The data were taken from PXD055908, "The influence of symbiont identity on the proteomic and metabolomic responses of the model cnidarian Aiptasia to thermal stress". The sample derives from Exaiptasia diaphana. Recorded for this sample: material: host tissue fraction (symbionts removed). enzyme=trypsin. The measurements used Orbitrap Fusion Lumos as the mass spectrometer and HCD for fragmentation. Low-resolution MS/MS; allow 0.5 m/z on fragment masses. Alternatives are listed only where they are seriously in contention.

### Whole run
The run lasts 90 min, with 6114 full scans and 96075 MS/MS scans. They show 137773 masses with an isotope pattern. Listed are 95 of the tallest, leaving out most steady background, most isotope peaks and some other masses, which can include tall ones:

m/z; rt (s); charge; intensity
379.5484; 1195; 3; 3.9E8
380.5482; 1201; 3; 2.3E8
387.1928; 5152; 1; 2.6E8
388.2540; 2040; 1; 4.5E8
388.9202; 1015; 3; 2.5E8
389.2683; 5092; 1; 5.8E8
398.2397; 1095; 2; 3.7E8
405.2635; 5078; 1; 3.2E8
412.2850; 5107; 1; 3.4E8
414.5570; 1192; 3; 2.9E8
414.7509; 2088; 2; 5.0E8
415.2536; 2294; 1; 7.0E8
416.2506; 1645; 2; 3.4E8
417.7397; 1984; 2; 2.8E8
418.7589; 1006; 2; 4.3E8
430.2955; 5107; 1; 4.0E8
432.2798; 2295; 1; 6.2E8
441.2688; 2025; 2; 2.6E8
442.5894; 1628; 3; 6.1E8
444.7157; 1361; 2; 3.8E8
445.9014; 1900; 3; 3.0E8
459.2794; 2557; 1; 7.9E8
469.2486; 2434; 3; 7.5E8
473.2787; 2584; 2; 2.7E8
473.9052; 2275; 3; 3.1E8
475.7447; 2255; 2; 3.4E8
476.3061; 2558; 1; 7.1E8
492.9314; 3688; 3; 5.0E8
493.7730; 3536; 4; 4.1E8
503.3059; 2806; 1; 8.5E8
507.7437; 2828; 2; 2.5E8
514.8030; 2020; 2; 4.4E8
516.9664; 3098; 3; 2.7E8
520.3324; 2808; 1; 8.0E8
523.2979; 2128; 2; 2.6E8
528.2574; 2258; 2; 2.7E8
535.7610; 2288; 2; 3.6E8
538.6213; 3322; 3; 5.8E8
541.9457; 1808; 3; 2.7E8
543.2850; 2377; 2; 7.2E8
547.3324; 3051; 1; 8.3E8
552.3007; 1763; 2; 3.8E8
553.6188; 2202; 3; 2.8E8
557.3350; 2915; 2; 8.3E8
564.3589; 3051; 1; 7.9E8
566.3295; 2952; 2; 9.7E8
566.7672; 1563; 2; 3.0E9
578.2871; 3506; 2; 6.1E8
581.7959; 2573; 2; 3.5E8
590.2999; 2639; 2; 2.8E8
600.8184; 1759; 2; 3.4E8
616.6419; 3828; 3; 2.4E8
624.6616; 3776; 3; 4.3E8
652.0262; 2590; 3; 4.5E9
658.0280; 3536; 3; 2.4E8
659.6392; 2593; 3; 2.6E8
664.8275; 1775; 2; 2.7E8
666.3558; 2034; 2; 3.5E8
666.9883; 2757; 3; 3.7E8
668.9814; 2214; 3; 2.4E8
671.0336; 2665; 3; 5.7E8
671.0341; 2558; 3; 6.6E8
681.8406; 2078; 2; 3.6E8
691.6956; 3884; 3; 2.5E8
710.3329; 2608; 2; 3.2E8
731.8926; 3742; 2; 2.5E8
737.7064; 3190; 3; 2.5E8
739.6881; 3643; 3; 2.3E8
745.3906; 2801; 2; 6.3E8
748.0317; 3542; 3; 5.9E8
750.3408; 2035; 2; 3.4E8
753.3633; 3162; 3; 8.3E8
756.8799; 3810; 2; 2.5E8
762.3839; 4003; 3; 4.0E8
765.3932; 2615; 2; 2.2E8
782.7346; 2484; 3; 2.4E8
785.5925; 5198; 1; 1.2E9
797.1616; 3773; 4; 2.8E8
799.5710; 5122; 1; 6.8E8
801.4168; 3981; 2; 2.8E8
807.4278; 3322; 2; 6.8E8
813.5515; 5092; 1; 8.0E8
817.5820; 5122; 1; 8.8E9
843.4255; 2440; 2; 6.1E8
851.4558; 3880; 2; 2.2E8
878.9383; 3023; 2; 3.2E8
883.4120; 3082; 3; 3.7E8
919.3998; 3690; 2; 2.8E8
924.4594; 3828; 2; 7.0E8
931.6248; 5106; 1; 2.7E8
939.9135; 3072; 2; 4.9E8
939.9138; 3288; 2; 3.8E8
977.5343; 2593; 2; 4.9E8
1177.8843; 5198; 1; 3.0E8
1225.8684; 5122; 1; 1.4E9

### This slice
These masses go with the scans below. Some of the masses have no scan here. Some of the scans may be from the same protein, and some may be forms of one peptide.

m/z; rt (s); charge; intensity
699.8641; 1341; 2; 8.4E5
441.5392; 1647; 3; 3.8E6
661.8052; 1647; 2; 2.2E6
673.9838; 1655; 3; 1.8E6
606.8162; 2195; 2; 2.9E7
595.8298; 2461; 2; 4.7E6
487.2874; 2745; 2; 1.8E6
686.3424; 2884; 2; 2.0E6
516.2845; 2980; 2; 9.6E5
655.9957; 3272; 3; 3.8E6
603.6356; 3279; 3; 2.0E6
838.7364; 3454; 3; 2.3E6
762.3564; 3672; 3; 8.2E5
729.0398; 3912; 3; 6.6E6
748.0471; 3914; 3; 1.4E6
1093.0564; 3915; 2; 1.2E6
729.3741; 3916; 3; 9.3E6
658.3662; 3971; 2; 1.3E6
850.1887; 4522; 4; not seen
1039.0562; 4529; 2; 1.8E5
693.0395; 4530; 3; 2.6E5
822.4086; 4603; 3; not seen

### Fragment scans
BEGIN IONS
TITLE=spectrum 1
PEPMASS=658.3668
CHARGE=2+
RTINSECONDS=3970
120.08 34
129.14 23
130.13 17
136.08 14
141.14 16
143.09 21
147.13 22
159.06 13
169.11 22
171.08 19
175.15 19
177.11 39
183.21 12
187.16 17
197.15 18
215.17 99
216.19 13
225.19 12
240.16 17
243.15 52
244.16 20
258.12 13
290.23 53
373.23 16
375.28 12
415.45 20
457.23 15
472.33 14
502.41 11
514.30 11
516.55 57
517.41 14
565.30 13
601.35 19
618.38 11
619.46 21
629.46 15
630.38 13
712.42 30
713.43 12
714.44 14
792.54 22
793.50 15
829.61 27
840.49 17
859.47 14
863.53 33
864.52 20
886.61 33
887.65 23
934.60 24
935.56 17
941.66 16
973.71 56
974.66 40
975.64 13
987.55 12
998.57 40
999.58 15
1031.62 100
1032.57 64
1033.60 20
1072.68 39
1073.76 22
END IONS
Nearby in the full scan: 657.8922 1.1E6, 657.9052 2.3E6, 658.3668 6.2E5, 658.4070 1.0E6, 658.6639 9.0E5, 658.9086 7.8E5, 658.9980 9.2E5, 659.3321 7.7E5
Candidate sequences: unknown

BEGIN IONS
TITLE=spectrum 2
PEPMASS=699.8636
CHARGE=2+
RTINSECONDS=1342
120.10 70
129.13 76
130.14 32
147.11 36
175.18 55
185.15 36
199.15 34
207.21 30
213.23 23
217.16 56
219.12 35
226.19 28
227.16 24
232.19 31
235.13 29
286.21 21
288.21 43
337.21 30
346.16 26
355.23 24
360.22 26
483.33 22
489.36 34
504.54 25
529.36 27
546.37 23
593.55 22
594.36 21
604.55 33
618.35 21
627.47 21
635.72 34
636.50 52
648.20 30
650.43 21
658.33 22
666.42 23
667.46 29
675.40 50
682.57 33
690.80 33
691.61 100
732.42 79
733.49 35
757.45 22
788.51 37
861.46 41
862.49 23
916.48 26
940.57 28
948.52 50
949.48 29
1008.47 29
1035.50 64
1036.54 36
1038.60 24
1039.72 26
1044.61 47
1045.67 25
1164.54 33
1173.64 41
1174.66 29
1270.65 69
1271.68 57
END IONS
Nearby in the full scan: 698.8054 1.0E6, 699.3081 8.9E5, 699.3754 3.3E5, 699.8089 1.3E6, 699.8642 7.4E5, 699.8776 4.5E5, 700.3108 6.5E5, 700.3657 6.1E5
Candidate sequences: {"KPEQQLEEEIR": 0.99}
Protein: Tripeptidyl-peptidase II (A0A913YR03)
Marked peaks: 175.18 is y1 | 288.21 is y2 | 546.37 is y4 | 675.40 is y5 | 788.51 is y6 | 916.48 is y7 | 1044.61 is y8 | 1173.64 is y9 | 1270.65 is y10 | 226.19 is b2 | 355.23 is b3 | 483.33 is b4 | 529.36 is y4-NH3 | 658.33 is y5-NH3 | 337.21 is b3-H2O | 690.80 is parent-H2O(2+) | 1045.67 is y8 isotope | 1174.66 is y9 isotope | 1271.68 is y10 isotope

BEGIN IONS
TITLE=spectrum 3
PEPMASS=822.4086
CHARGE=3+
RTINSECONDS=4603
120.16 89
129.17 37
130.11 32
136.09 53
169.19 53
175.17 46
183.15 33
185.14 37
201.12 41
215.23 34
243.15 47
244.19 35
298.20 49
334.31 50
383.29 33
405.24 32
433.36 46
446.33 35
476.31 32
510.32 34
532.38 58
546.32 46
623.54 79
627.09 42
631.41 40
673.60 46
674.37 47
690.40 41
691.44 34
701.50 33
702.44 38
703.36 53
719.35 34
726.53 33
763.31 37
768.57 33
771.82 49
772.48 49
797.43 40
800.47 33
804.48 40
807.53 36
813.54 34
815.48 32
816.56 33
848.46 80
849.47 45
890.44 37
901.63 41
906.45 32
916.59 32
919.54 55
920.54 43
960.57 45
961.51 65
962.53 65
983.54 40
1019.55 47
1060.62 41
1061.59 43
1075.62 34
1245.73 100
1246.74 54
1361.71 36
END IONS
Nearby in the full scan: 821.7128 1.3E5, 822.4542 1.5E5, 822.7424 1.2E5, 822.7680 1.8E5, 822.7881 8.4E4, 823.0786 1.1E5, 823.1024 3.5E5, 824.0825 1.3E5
Candidate sequences: {"EIPSVC(cam)FVIPAPDLEATDFSTR with an M+1 precursor": 0.75, "another sequence or form": 0.25}
Protein: Calponin-homology (CH) domain-containing protein (A0A913XUK2), if the peptide is right
Marked peaks: 175.17 is y1 | 510.32 is y4 | 726.53 is y6 | 797.43 is y7 | 890.44 is y16(2+) | 1019.55 is y18(2+) | 243.15 is b2 | 215.23 is a2 | 120.16 is immonium F

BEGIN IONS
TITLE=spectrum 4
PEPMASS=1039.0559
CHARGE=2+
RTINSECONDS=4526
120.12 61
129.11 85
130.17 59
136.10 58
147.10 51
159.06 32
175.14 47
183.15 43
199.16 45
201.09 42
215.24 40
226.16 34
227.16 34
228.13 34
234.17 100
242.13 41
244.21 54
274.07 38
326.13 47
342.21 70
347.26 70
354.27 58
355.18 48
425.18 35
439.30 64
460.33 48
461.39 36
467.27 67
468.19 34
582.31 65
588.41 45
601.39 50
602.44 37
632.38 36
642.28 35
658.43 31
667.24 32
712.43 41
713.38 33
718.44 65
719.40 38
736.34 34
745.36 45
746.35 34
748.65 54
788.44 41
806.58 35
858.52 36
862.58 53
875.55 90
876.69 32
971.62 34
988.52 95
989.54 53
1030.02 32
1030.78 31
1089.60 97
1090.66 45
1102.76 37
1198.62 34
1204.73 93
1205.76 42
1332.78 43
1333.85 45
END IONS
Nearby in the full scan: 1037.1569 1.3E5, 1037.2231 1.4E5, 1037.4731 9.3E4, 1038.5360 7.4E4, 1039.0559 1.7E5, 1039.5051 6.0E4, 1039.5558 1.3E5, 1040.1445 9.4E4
Candidate sequences: {"(pyro)-QELIDYKDTISSLQLLSK": 0.99}
Protein: Calponin-homology (CH) domain-containing protein (A0A913XUK2)
Marked peaks: 147.10 is y1 | 234.17 is y2 | 347.26 is y3 | 460.33 is y4 | 588.41 is y5 | 788.44 is y7 | 875.55 is y8 | 1204.73 is y11 | 1332.78 is y12 | 748.65 is y13(2+) | 862.58 is y15(2+) | 354.27 is b3 | 467.27 is b4 | 582.31 is b5 | 745.36 is b6 | 988.52 is b8 | 129.11 is y1-H2O | 326.13 is a3 | 1089.60 is y10 or b9 | 1030.02 is parent-H2O(2+) | 136.10 is immonium Y | 876.69 is y8 isotope | 989.54 is b8 isotope | 1205.76 is y11 isotope | 1333.85 is y12 isotope

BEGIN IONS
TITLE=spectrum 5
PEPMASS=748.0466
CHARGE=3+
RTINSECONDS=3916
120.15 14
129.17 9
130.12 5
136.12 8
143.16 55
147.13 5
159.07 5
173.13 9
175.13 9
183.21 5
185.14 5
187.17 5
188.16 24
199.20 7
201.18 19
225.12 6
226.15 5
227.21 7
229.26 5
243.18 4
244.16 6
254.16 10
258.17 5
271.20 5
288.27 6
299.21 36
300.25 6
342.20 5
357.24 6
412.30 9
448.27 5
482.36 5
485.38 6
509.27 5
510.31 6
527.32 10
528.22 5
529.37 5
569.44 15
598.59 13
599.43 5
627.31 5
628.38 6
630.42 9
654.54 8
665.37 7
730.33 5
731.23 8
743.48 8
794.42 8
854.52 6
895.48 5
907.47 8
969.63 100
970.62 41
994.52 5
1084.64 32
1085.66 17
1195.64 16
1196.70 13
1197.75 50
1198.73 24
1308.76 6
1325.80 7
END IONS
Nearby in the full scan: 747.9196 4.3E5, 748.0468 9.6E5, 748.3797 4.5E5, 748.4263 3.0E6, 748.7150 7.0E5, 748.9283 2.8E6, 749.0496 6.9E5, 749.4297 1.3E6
Candidate sequences: {"(cam)-GKPLPESEVIDIIEGVC(cam)DSK": 0.40, "another sequence or form": 0.60}
Protein: DUF3456 domain-containing protein (A0A913X847), if the peptide is right
Marked peaks: 147.13 is y1 | 175.13 is y3(2+) | 509.27 is y4 | 794.42 is y7 | 907.47 is y8 | 243.18 is b2 | 227.21 is b4(2+) | 448.27 is b8(2+) | 994.52 is b9 | 129.17 is y1-H2O | 225.12 is b2-H2O

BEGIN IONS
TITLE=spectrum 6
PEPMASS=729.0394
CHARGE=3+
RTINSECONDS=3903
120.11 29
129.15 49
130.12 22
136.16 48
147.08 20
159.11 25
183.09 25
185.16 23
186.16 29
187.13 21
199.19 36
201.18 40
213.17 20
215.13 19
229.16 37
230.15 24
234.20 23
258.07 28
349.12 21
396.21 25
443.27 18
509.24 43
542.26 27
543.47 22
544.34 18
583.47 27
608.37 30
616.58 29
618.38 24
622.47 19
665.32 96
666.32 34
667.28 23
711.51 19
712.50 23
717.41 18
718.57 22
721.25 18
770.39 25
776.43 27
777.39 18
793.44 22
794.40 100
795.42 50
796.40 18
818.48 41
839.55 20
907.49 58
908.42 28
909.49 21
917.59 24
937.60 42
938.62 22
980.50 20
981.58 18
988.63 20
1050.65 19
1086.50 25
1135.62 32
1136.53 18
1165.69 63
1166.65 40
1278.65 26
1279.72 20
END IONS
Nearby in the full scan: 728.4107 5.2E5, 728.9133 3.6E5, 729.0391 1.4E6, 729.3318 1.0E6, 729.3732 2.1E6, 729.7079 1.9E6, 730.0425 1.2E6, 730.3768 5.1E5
Candidate sequences: {"GKPLPESEVIDIIEGVC(cam)DSK": 0.99}
Protein: DUF3456 domain-containing protein (A0A913X847)
Marked peaks: 147.08 is y1 | 234.20 is y2 | 349.12 is y3 | 509.24 is y4 | 608.37 is y5 | 665.32 is y6 | 794.40 is y7 | 907.49 is y8 | 1135.62 is y10 | 186.16 is b2 | 396.21 is b4 | 622.47 is b6 | 937.60 is b9 | 1050.65 is b10 | 1165.69 is b11 | 583.47 is b11(2+) | 1278.65 is b12 | 129.15 is y1-H2O | 776.43 is y7-H2O | 666.32 is y6 isotope | 795.42 is y7 isotope | 908.42 is y8 isotope | 938.62 is b9 isotope | 1136.53 is y10 isotope | 1166.65 is b11 isotope | 1279.72 is b12 isotope

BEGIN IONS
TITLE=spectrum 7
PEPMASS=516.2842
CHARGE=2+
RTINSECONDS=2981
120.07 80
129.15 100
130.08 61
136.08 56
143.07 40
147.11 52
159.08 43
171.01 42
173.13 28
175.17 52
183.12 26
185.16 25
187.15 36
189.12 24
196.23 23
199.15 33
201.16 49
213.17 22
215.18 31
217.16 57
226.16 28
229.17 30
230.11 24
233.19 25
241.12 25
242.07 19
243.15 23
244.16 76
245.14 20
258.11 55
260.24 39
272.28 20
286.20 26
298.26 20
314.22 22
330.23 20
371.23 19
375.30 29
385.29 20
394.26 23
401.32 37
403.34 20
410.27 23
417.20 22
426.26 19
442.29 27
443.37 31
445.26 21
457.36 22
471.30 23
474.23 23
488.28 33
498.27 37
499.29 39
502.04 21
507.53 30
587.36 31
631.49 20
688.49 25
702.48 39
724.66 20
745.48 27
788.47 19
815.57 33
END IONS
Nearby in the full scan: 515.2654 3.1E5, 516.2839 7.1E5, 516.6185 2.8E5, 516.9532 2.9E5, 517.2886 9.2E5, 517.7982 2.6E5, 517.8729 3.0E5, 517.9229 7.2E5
Candidate sequences: {"TDLDLVDLK": 0.98}
Protein: Calponin-homology (CH) domain-containing protein (A0A913XUK2)
Marked peaks: 147.11 is y1 | 260.24 is y2 | 375.30 is y3 | 474.23 is y4 | 587.36 is y5 | 702.48 is y6 | 815.57 is y7 | 217.16 is b2 | 330.23 is b3 | 445.26 is b4 | 129.15 is y1-H2O | 457.36 is y4-NH3 | 199.15 is b2-H2O | 189.12 is a2 | 417.20 is a4 | 507.53 is parent-H2O(2+)

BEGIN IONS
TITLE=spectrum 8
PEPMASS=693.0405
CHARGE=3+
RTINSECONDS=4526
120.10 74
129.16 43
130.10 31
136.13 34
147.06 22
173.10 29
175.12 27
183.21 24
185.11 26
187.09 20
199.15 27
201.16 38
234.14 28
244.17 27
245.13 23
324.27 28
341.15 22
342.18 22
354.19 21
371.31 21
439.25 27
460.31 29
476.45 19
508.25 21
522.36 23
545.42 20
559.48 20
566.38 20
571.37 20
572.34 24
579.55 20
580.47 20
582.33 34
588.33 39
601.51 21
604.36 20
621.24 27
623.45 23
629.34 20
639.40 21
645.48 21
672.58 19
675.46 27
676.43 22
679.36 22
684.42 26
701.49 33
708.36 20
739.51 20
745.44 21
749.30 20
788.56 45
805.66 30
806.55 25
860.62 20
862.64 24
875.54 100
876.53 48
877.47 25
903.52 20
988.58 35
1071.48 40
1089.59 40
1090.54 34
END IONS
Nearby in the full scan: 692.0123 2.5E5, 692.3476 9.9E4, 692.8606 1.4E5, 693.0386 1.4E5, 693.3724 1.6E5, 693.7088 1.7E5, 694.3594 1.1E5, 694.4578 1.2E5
The same neutral mass as scan 4, at another charge and at about the same time. Shared peaks include that scan's b5, y1, y2, y4, y5, y7, y8 and y15(2+).
Candidate sequences: {"(pyro)-QELIDYKDTISSLQLLSK": 0.99}
Protein: Calponin-homology (CH) domain-containing protein (A0A913XUK2)
Marked peaks: 147.06 is y1 | 234.14 is y2 | 460.31 is y4 | 588.33 is y5 | 701.49 is y6 | 788.56 is y7 | 875.54 is y8 | 988.58 is y9 | 805.66 is y14(2+) | 862.64 is y15(2+) | 354.19 is b3 | 582.33 is b5 | 645.48 is b11(2+) | 129.16 is y1-H2O | 571.37 is y5-NH3 | 684.42 is y6-NH3 | 1071.48 is b9-H2O | 439.25 is a4 or y12-H2O(3+) | 545.42 is b9(2+) or y10(2+) | 745.44 is b6 or b13(2+) | 1089.59 is y10 or b9 | 136.13 is immonium Y | 876.53 is y8 isotope

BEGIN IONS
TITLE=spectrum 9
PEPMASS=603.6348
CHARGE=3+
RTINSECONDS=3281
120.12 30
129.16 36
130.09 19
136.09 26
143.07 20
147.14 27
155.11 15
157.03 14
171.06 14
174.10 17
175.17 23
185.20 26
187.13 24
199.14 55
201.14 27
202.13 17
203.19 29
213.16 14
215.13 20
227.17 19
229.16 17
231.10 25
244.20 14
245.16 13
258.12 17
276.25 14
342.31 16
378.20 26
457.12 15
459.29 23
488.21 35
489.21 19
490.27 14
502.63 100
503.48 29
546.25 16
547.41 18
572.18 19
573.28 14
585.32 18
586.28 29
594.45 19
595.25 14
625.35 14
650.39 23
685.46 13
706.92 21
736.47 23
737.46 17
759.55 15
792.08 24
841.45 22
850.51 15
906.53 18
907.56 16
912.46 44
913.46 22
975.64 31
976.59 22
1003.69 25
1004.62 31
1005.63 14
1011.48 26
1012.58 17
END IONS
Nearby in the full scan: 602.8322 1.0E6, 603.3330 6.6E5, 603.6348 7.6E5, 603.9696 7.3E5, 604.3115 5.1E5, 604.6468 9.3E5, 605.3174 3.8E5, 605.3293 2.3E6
Candidate sequences: {"LLDVEDLVASEHPDEK": 0.99}
Protein: Calponin-homology (CH) domain-containing protein (A0A913XUK2)
Marked peaks: 147.14 is y1 | 276.25 is y2 | 488.21 is y4 | 625.35 is y5 | 841.45 is y7 | 912.46 is y8 | 1011.48 is y9 | 792.08 is y14(2+) | 227.17 is b2 | 342.31 is b3 | 129.16 is y1-H2O | 258.12 is y2-H2O | 199.14 is a2 | 457.12 is y8(2+) or y12(3+) | 913.46 is y8 isotope | 1012.58 is y9 isotope

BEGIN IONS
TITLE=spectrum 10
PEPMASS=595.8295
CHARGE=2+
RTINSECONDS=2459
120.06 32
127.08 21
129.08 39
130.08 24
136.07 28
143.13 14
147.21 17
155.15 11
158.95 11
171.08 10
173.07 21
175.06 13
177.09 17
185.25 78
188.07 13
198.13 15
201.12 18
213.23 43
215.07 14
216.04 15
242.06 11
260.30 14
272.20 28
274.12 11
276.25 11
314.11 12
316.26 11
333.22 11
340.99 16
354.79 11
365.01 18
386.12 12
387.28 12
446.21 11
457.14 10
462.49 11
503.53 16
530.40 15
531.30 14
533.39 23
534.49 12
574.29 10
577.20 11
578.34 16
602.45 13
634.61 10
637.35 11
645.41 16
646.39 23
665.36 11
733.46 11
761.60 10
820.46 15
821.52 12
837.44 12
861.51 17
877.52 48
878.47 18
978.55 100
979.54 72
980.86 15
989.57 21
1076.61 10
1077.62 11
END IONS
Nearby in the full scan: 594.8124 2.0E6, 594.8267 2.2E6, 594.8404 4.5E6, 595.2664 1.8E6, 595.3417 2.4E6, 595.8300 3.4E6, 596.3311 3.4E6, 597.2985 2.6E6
Candidate sequences: {"LVTGSSLFNPR": 0.99}
Protein: Phosphonoacetaldehyde hydrolase (A0A913XHH8)
Marked peaks: 175.06 is y1 | 272.20 is y2 | 386.12 is y3 | 533.39 is y4 | 646.39 is y5 | 733.46 is y6 | 820.46 is y7 | 877.52 is y8 | 978.55 is y9 | 1077.62 is y10 | 213.23 is b2 | 314.11 is b3 | 185.25 is a2 | 120.06 is immonium F | 878.47 is y8 isotope | 979.54 is y9 isotope

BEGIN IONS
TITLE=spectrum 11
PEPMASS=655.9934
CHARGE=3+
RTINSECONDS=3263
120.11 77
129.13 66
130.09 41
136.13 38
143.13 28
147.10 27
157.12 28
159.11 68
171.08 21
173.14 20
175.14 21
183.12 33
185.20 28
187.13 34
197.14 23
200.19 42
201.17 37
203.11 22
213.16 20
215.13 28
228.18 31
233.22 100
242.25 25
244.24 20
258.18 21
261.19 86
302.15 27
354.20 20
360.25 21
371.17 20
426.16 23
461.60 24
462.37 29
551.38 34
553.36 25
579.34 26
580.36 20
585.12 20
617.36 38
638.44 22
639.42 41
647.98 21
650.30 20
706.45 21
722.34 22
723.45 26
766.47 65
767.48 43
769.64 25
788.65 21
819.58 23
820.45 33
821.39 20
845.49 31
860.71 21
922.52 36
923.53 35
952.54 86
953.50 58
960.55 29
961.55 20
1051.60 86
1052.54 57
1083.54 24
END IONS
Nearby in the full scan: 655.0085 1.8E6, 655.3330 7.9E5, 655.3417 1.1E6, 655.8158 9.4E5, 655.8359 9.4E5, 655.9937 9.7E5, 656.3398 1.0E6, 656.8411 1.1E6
Candidate sequences: {"EVNHVIGAWDDINDQLK": 0.90}
Protein: Calponin-homology (CH) domain-containing protein (A0A913XUK2)
Marked peaks: 147.10 is y1 | 617.36 is y5 | 845.49 is y7 | 960.55 is y8 | 579.34 is b5 | 820.45 is b8 | 129.13 is y1-H2O | 242.25 is y2-H2O | 371.17 is y3-NH3 | 723.45 is b13-H2O(2+) | 650.30 is parent-H2O(3+) | 159.11 is immonium W | 821.39 is b8 isotope | 961.55 is y8 isotope

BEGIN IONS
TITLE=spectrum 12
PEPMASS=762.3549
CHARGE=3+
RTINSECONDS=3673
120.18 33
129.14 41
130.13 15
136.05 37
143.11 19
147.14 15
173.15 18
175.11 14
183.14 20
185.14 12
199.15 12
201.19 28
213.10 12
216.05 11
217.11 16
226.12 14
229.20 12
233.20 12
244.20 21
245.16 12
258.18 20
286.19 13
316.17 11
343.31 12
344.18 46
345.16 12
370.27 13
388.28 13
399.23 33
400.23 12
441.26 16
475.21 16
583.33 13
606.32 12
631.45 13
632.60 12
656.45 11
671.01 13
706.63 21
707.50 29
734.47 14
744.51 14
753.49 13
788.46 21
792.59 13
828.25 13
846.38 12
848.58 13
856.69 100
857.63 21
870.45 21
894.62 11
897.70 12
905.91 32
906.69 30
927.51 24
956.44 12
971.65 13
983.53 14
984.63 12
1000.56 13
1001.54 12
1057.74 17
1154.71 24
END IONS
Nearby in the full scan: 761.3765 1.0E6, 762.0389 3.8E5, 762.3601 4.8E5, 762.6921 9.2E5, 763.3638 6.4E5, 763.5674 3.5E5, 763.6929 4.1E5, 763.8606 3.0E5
Candidate sequences: none found

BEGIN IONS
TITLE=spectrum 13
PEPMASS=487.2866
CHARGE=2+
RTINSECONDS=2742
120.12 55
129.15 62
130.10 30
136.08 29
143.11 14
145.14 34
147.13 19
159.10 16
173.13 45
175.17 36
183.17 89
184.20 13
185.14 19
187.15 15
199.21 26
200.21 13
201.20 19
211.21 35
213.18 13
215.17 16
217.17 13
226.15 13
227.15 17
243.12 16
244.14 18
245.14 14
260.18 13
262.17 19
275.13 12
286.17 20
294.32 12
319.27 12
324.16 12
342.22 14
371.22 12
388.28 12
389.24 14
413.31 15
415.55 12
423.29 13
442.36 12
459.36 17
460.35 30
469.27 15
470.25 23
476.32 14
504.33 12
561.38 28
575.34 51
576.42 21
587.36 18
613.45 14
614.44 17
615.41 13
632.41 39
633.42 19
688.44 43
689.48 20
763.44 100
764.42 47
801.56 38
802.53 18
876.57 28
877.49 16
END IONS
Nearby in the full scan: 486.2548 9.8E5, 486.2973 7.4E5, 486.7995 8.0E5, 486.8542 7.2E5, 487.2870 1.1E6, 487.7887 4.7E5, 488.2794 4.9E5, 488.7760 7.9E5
Candidate sequences: {"TALIDALTR": 0.95}
Protein: Tripeptidyl-peptidase II (A0A913YR03)
Marked peaks: 175.17 is y1 | 389.24 is y3 | 460.35 is y4 | 575.34 is y5 | 688.44 is y6 | 801.56 is y7 | 173.13 is b2 | 286.17 is b3 | 442.36 is y4-H2O | 145.14 is a2 | 576.42 is y5 isotope | 689.48 is y6 isotope | 802.53 is y7 isotope

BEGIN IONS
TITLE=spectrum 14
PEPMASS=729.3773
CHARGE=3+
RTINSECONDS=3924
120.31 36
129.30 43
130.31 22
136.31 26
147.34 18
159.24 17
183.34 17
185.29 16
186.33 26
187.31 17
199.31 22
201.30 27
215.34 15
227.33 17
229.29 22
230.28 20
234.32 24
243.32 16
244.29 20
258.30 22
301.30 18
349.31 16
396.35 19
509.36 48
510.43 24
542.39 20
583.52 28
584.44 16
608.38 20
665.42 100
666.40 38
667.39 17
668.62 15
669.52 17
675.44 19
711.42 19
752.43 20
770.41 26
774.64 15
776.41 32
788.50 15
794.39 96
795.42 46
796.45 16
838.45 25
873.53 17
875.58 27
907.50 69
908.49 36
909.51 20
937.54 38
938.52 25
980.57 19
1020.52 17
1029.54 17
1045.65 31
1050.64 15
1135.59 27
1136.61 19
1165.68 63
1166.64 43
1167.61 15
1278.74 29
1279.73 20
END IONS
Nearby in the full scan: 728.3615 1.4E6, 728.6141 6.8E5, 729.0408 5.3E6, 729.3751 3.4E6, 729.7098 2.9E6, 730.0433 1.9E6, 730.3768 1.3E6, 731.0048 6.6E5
Candidate sequences: {"GKPLPESEVIDIIEGVC(cam)DSK with an M+1 precursor": 0.99}
Protein: DUF3456 domain-containing protein (A0A913X847)
Marked peaks: 234.32 is y2 | 349.31 is y3 | 509.36 is y4 | 608.38 is y5 | 665.42 is y6 | 794.39 is y7 | 907.50 is y8 | 1020.52 is y9 | 1135.59 is y10 | 186.33 is b2 | 396.35 is b4 | 838.45 is b8 | 937.54 is b9 | 1050.64 is b10 | 1165.68 is b11 | 583.52 is b11(2+) | 1278.74 is b12 | 776.41 is y7-H2O | 666.40 is y6 isotope | 795.42 is y7 isotope | 908.49 is y8 isotope | 938.52 is b9 isotope | 1136.61 is y10 isotope | 1166.64 is b11 isotope | 1279.73 is b12 isotope

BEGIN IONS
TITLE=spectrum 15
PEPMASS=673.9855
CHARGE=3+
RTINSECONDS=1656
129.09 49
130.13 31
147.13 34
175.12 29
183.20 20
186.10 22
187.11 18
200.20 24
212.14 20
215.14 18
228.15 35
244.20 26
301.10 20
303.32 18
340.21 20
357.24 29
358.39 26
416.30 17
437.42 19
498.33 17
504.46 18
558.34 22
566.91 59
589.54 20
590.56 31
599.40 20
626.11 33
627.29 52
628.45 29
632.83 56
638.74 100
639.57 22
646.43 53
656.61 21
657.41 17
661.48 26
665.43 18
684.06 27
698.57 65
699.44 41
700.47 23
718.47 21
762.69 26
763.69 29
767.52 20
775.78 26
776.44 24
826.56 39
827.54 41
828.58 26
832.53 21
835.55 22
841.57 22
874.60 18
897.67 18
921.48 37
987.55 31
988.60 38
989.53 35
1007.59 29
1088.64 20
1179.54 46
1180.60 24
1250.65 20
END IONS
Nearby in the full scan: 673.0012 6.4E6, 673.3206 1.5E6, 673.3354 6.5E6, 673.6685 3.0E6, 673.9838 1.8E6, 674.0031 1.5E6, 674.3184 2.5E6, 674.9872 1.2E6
Candidate sequences: {"LNELDNAAGDGDC(cam)GTTLKR": 0.99}
Protein: Triokinase/FMN cyclase (A0A913WZY8)
Marked peaks: 175.12 is y1 | 303.32 is y2 | 416.30 is y3 | 835.55 is y7 | 1007.59 is y9 | 504.46 is y9(2+) | 1179.54 is y11 | 590.56 is y11(2+) | 1250.65 is y12 | 626.11 is y12(2+) | 661.48 is y13(2+) | 718.47 is y14(2+) | 775.78 is y15(2+) | 832.53 is y16(2+) | 228.15 is b2 | 357.24 is b3 | 841.57 is b8 | 340.21 is b3-NH3 | 498.33 is b10-H2O(2+) | 200.20 is a2 | 1180.60 is y11 isotope

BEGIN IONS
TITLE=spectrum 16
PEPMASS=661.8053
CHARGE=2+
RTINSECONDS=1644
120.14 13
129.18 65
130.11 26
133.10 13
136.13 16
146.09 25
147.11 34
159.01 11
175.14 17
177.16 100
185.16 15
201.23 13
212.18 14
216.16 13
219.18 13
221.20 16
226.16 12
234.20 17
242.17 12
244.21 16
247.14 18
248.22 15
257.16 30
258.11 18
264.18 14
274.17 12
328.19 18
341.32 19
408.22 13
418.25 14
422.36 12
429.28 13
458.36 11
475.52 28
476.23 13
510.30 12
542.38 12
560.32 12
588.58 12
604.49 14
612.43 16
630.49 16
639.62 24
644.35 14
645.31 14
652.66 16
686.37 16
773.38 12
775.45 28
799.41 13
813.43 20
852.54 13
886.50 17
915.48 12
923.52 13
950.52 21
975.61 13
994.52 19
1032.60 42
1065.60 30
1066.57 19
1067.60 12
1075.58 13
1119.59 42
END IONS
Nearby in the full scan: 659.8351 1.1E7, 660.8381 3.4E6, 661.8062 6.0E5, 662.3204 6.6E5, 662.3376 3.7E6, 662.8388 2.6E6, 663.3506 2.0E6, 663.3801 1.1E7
Candidate sequences: {"DGSLHEYLC(cam)TK": 0.99}
Protein: DUF3456 domain-containing protein (A0A913X847)
Marked peaks: 147.11 is y1 | 408.22 is y3 | 813.43 is y6 | 950.52 is y7 | 604.49 is y10(2+) | 510.30 is b5 | 915.48 is b8 | 1075.58 is b9 | 129.18 is y1-H2O | 242.17 is b3-H2O | 136.13 is immonium Y

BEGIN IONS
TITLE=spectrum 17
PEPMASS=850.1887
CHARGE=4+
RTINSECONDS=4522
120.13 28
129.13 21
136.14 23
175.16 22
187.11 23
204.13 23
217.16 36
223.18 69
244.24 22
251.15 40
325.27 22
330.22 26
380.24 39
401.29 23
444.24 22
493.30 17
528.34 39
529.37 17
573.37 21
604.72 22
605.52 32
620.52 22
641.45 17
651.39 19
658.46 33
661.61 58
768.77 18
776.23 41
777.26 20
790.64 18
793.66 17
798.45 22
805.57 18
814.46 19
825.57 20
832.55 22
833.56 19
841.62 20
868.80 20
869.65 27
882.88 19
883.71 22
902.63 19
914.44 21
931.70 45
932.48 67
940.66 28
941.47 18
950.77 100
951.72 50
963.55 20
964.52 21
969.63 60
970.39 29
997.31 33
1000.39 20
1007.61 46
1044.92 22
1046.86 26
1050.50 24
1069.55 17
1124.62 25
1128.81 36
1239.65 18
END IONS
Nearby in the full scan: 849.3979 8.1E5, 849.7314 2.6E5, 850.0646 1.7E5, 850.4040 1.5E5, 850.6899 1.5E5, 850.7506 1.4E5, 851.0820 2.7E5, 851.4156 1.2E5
Candidate sequences: {"SYEILSNAGAHYVIDTINDLPPVIEDINRR": 0.99}
Protein: Phosphonoacetaldehyde hydrolase (A0A913XHH8)
Marked peaks: 175.16 is y1 | 661.61 is y11(2+) | 776.23 is y13(2+) | 832.55 is y14(2+) | 882.88 is y15(2+) | 940.66 is y16(2+) | 997.31 is y17(2+) | 1046.86 is y18(2+) | 798.45 is y20(3+) | 902.63 is y24(3+) | 969.63 is y26(3+) | 251.15 is b2 | 380.24 is b3 | 493.30 is b4 | 223.18 is a2 or y3(2+) | 931.70 is y25(3+) or y16-H2O(2+) | 136.14 is immonium Y

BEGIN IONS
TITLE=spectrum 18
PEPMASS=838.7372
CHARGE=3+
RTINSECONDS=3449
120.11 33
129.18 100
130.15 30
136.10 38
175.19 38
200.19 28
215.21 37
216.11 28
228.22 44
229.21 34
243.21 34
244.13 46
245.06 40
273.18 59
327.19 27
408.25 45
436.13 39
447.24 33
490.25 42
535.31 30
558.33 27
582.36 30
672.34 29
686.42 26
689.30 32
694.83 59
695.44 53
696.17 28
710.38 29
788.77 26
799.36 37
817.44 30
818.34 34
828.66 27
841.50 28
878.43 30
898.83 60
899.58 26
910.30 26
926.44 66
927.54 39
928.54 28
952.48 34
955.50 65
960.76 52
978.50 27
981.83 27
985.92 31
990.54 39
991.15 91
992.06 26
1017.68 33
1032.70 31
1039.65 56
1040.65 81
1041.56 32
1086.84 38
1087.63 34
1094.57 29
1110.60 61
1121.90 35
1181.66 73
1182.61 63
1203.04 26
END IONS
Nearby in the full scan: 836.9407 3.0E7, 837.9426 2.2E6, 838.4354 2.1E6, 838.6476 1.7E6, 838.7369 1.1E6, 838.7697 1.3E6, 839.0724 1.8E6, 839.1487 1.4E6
Candidate sequences: {"TGNYVALNEEEIAALSKEDYER": 0.99}
Protein: Phosphonoacetaldehyde hydrolase (A0A913XHH8)
Marked peaks: 175.19 is y1 | 582.36 is y4 | 926.44 is y7 | 1039.65 is y8 | 1110.60 is y9 | 1181.66 is y10 | 841.50 is y14(2+) | 898.83 is y15(2+) | 990.54 is y17(2+) | 1121.90 is y19(2+) | 273.18 is b3 | 535.31 is b5 | 136.10 is immonium Y | 927.54 is y7 isotope | 1182.61 is y10 isotope

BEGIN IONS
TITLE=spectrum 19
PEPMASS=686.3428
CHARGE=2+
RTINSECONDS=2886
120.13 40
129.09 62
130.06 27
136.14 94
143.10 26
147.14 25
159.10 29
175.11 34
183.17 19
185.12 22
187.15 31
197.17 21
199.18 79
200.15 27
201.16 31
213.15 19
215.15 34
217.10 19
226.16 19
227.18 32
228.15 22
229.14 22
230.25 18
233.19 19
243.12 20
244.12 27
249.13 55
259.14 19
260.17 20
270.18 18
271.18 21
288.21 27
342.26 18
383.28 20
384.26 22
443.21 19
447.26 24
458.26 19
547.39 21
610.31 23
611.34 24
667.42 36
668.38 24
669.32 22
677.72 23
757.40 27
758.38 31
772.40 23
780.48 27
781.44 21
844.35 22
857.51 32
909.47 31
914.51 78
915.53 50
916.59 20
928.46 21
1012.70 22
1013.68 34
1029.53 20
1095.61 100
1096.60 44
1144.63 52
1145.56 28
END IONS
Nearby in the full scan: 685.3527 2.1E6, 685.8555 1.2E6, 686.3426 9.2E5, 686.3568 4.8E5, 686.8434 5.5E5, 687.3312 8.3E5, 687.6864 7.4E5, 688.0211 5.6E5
Candidate sequences: {"LYGEELSYEIR": 0.99}
Protein: Calponin-homology (CH) domain-containing protein (A0A913XUK2)
Marked peaks: 175.11 is y1 | 288.21 is y2 | 667.42 is y5 | 780.48 is y6 | 909.47 is y7 | 1095.61 is y9 | 270.18 is y2-H2O | 271.18 is y2-NH3 | 259.14 is b2-H2O | 249.13 is a2 | 136.14 is immonium Y | 1096.60 is y9 isotope

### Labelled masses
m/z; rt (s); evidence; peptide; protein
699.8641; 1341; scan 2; KPEQQLEEEIR; Tripeptidyl-peptidase II (A0A913YR03)
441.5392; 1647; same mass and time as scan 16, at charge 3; DGSLHEYLC(cam)TK; DUF3456 domain-containing protein (A0A913X847)
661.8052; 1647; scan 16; DGSLHEYLC(cam)TK; DUF3456 domain-containing protein (A0A913X847)
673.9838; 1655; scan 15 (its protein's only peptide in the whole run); LNELDNAAGDGDC(cam)GTTLKR; Triokinase/FMN cyclase (A0A913WZY8) (rests on one peptide)
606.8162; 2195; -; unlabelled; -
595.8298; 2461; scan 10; LVTGSSLFNPR; Phosphonoacetaldehyde hydrolase (A0A913XHH8)
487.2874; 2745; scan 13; TALIDALTR; Tripeptidyl-peptidase II (A0A913YR03)
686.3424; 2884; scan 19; LYGEELSYEIR; Calponin-homology (CH) domain-containing protein (A0A913XUK2)
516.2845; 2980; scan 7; TDLDLVDLK; Calponin-homology (CH) domain-containing protein (A0A913XUK2)
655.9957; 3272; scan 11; EVNHVIGAWDDINDQLK; Calponin-homology (CH) domain-containing protein (A0A913XUK2)
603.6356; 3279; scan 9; LLDVEDLVASEHPDEK; Calponin-homology (CH) domain-containing protein (A0A913XUK2)
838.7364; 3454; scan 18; TGNYVALNEEEIAALSKEDYER; Phosphonoacetaldehyde hydrolase (A0A913XHH8)
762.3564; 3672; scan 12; unlabelled; -
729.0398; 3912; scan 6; GKPLPESEVIDIIEGVC(cam)DSK; DUF3456 domain-containing protein (A0A913X847)
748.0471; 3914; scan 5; (cam)-GKPLPESEVIDIIEGVC(cam)DSK (only a guess); DUF3456 domain-containing protein (A0A913X847), if the peptide is right
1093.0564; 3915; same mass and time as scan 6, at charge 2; GKPLPESEVIDIIEGVC(cam)DSK; DUF3456 domain-containing protein (A0A913X847)
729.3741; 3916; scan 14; GKPLPESEVIDIIEGVC(cam)DSK with an M+1 precursor; DUF3456 domain-containing protein (A0A913X847)
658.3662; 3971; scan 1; unlabelled; -
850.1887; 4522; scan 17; SYEILSNAGAHYVIDTINDLPPVIEDINRR; Phosphonoacetaldehyde hydrolase (A0A913XHH8)
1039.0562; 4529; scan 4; (pyro)-QELIDYKDTISSLQLLSK; Calponin-homology (CH) domain-containing protein (A0A913XUK2)
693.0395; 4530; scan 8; (pyro)-QELIDYKDTISSLQLLSK; Calponin-homology (CH) domain-containing protein (A0A913XUK2)
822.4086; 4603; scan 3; EIPSVC(cam)FVIPAPDLEATDFSTR with an M+1 precursor (uncertain); Calponin-homology (CH) domain-containing protein (A0A913XUK2), if the peptide is right

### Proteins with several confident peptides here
- Scans 2 and 13: 2 peptides of Tripeptidyl-peptidase II (A0A913YR03). These scans cover residues 679-689 and 779-787 of its 909 residues.
- Scans 4, 7, 8, 9, 11 and 19: 5 peptides of Calponin-homology (CH) domain-containing protein (A0A913XUK2). These scans cover residues 235-250, 751-770, 1013-1030 and 3741-3757 of its 6189 residues. Scan 3 may belong here too.
- Scans 6, 14 and 16: 2 peptides of DUF3456 domain-containing protein (A0A913X847). These scans cover residues 73-92 and 155-165 of its 194 residues. Scan 5 may belong here too.
- Scans 10, 17 and 18: 3 peptides of Phosphonoacetaldehyde hydrolase (A0A913XHH8). These scans cover residues 49-59, 273-294 and 299-328 of its 335 residues.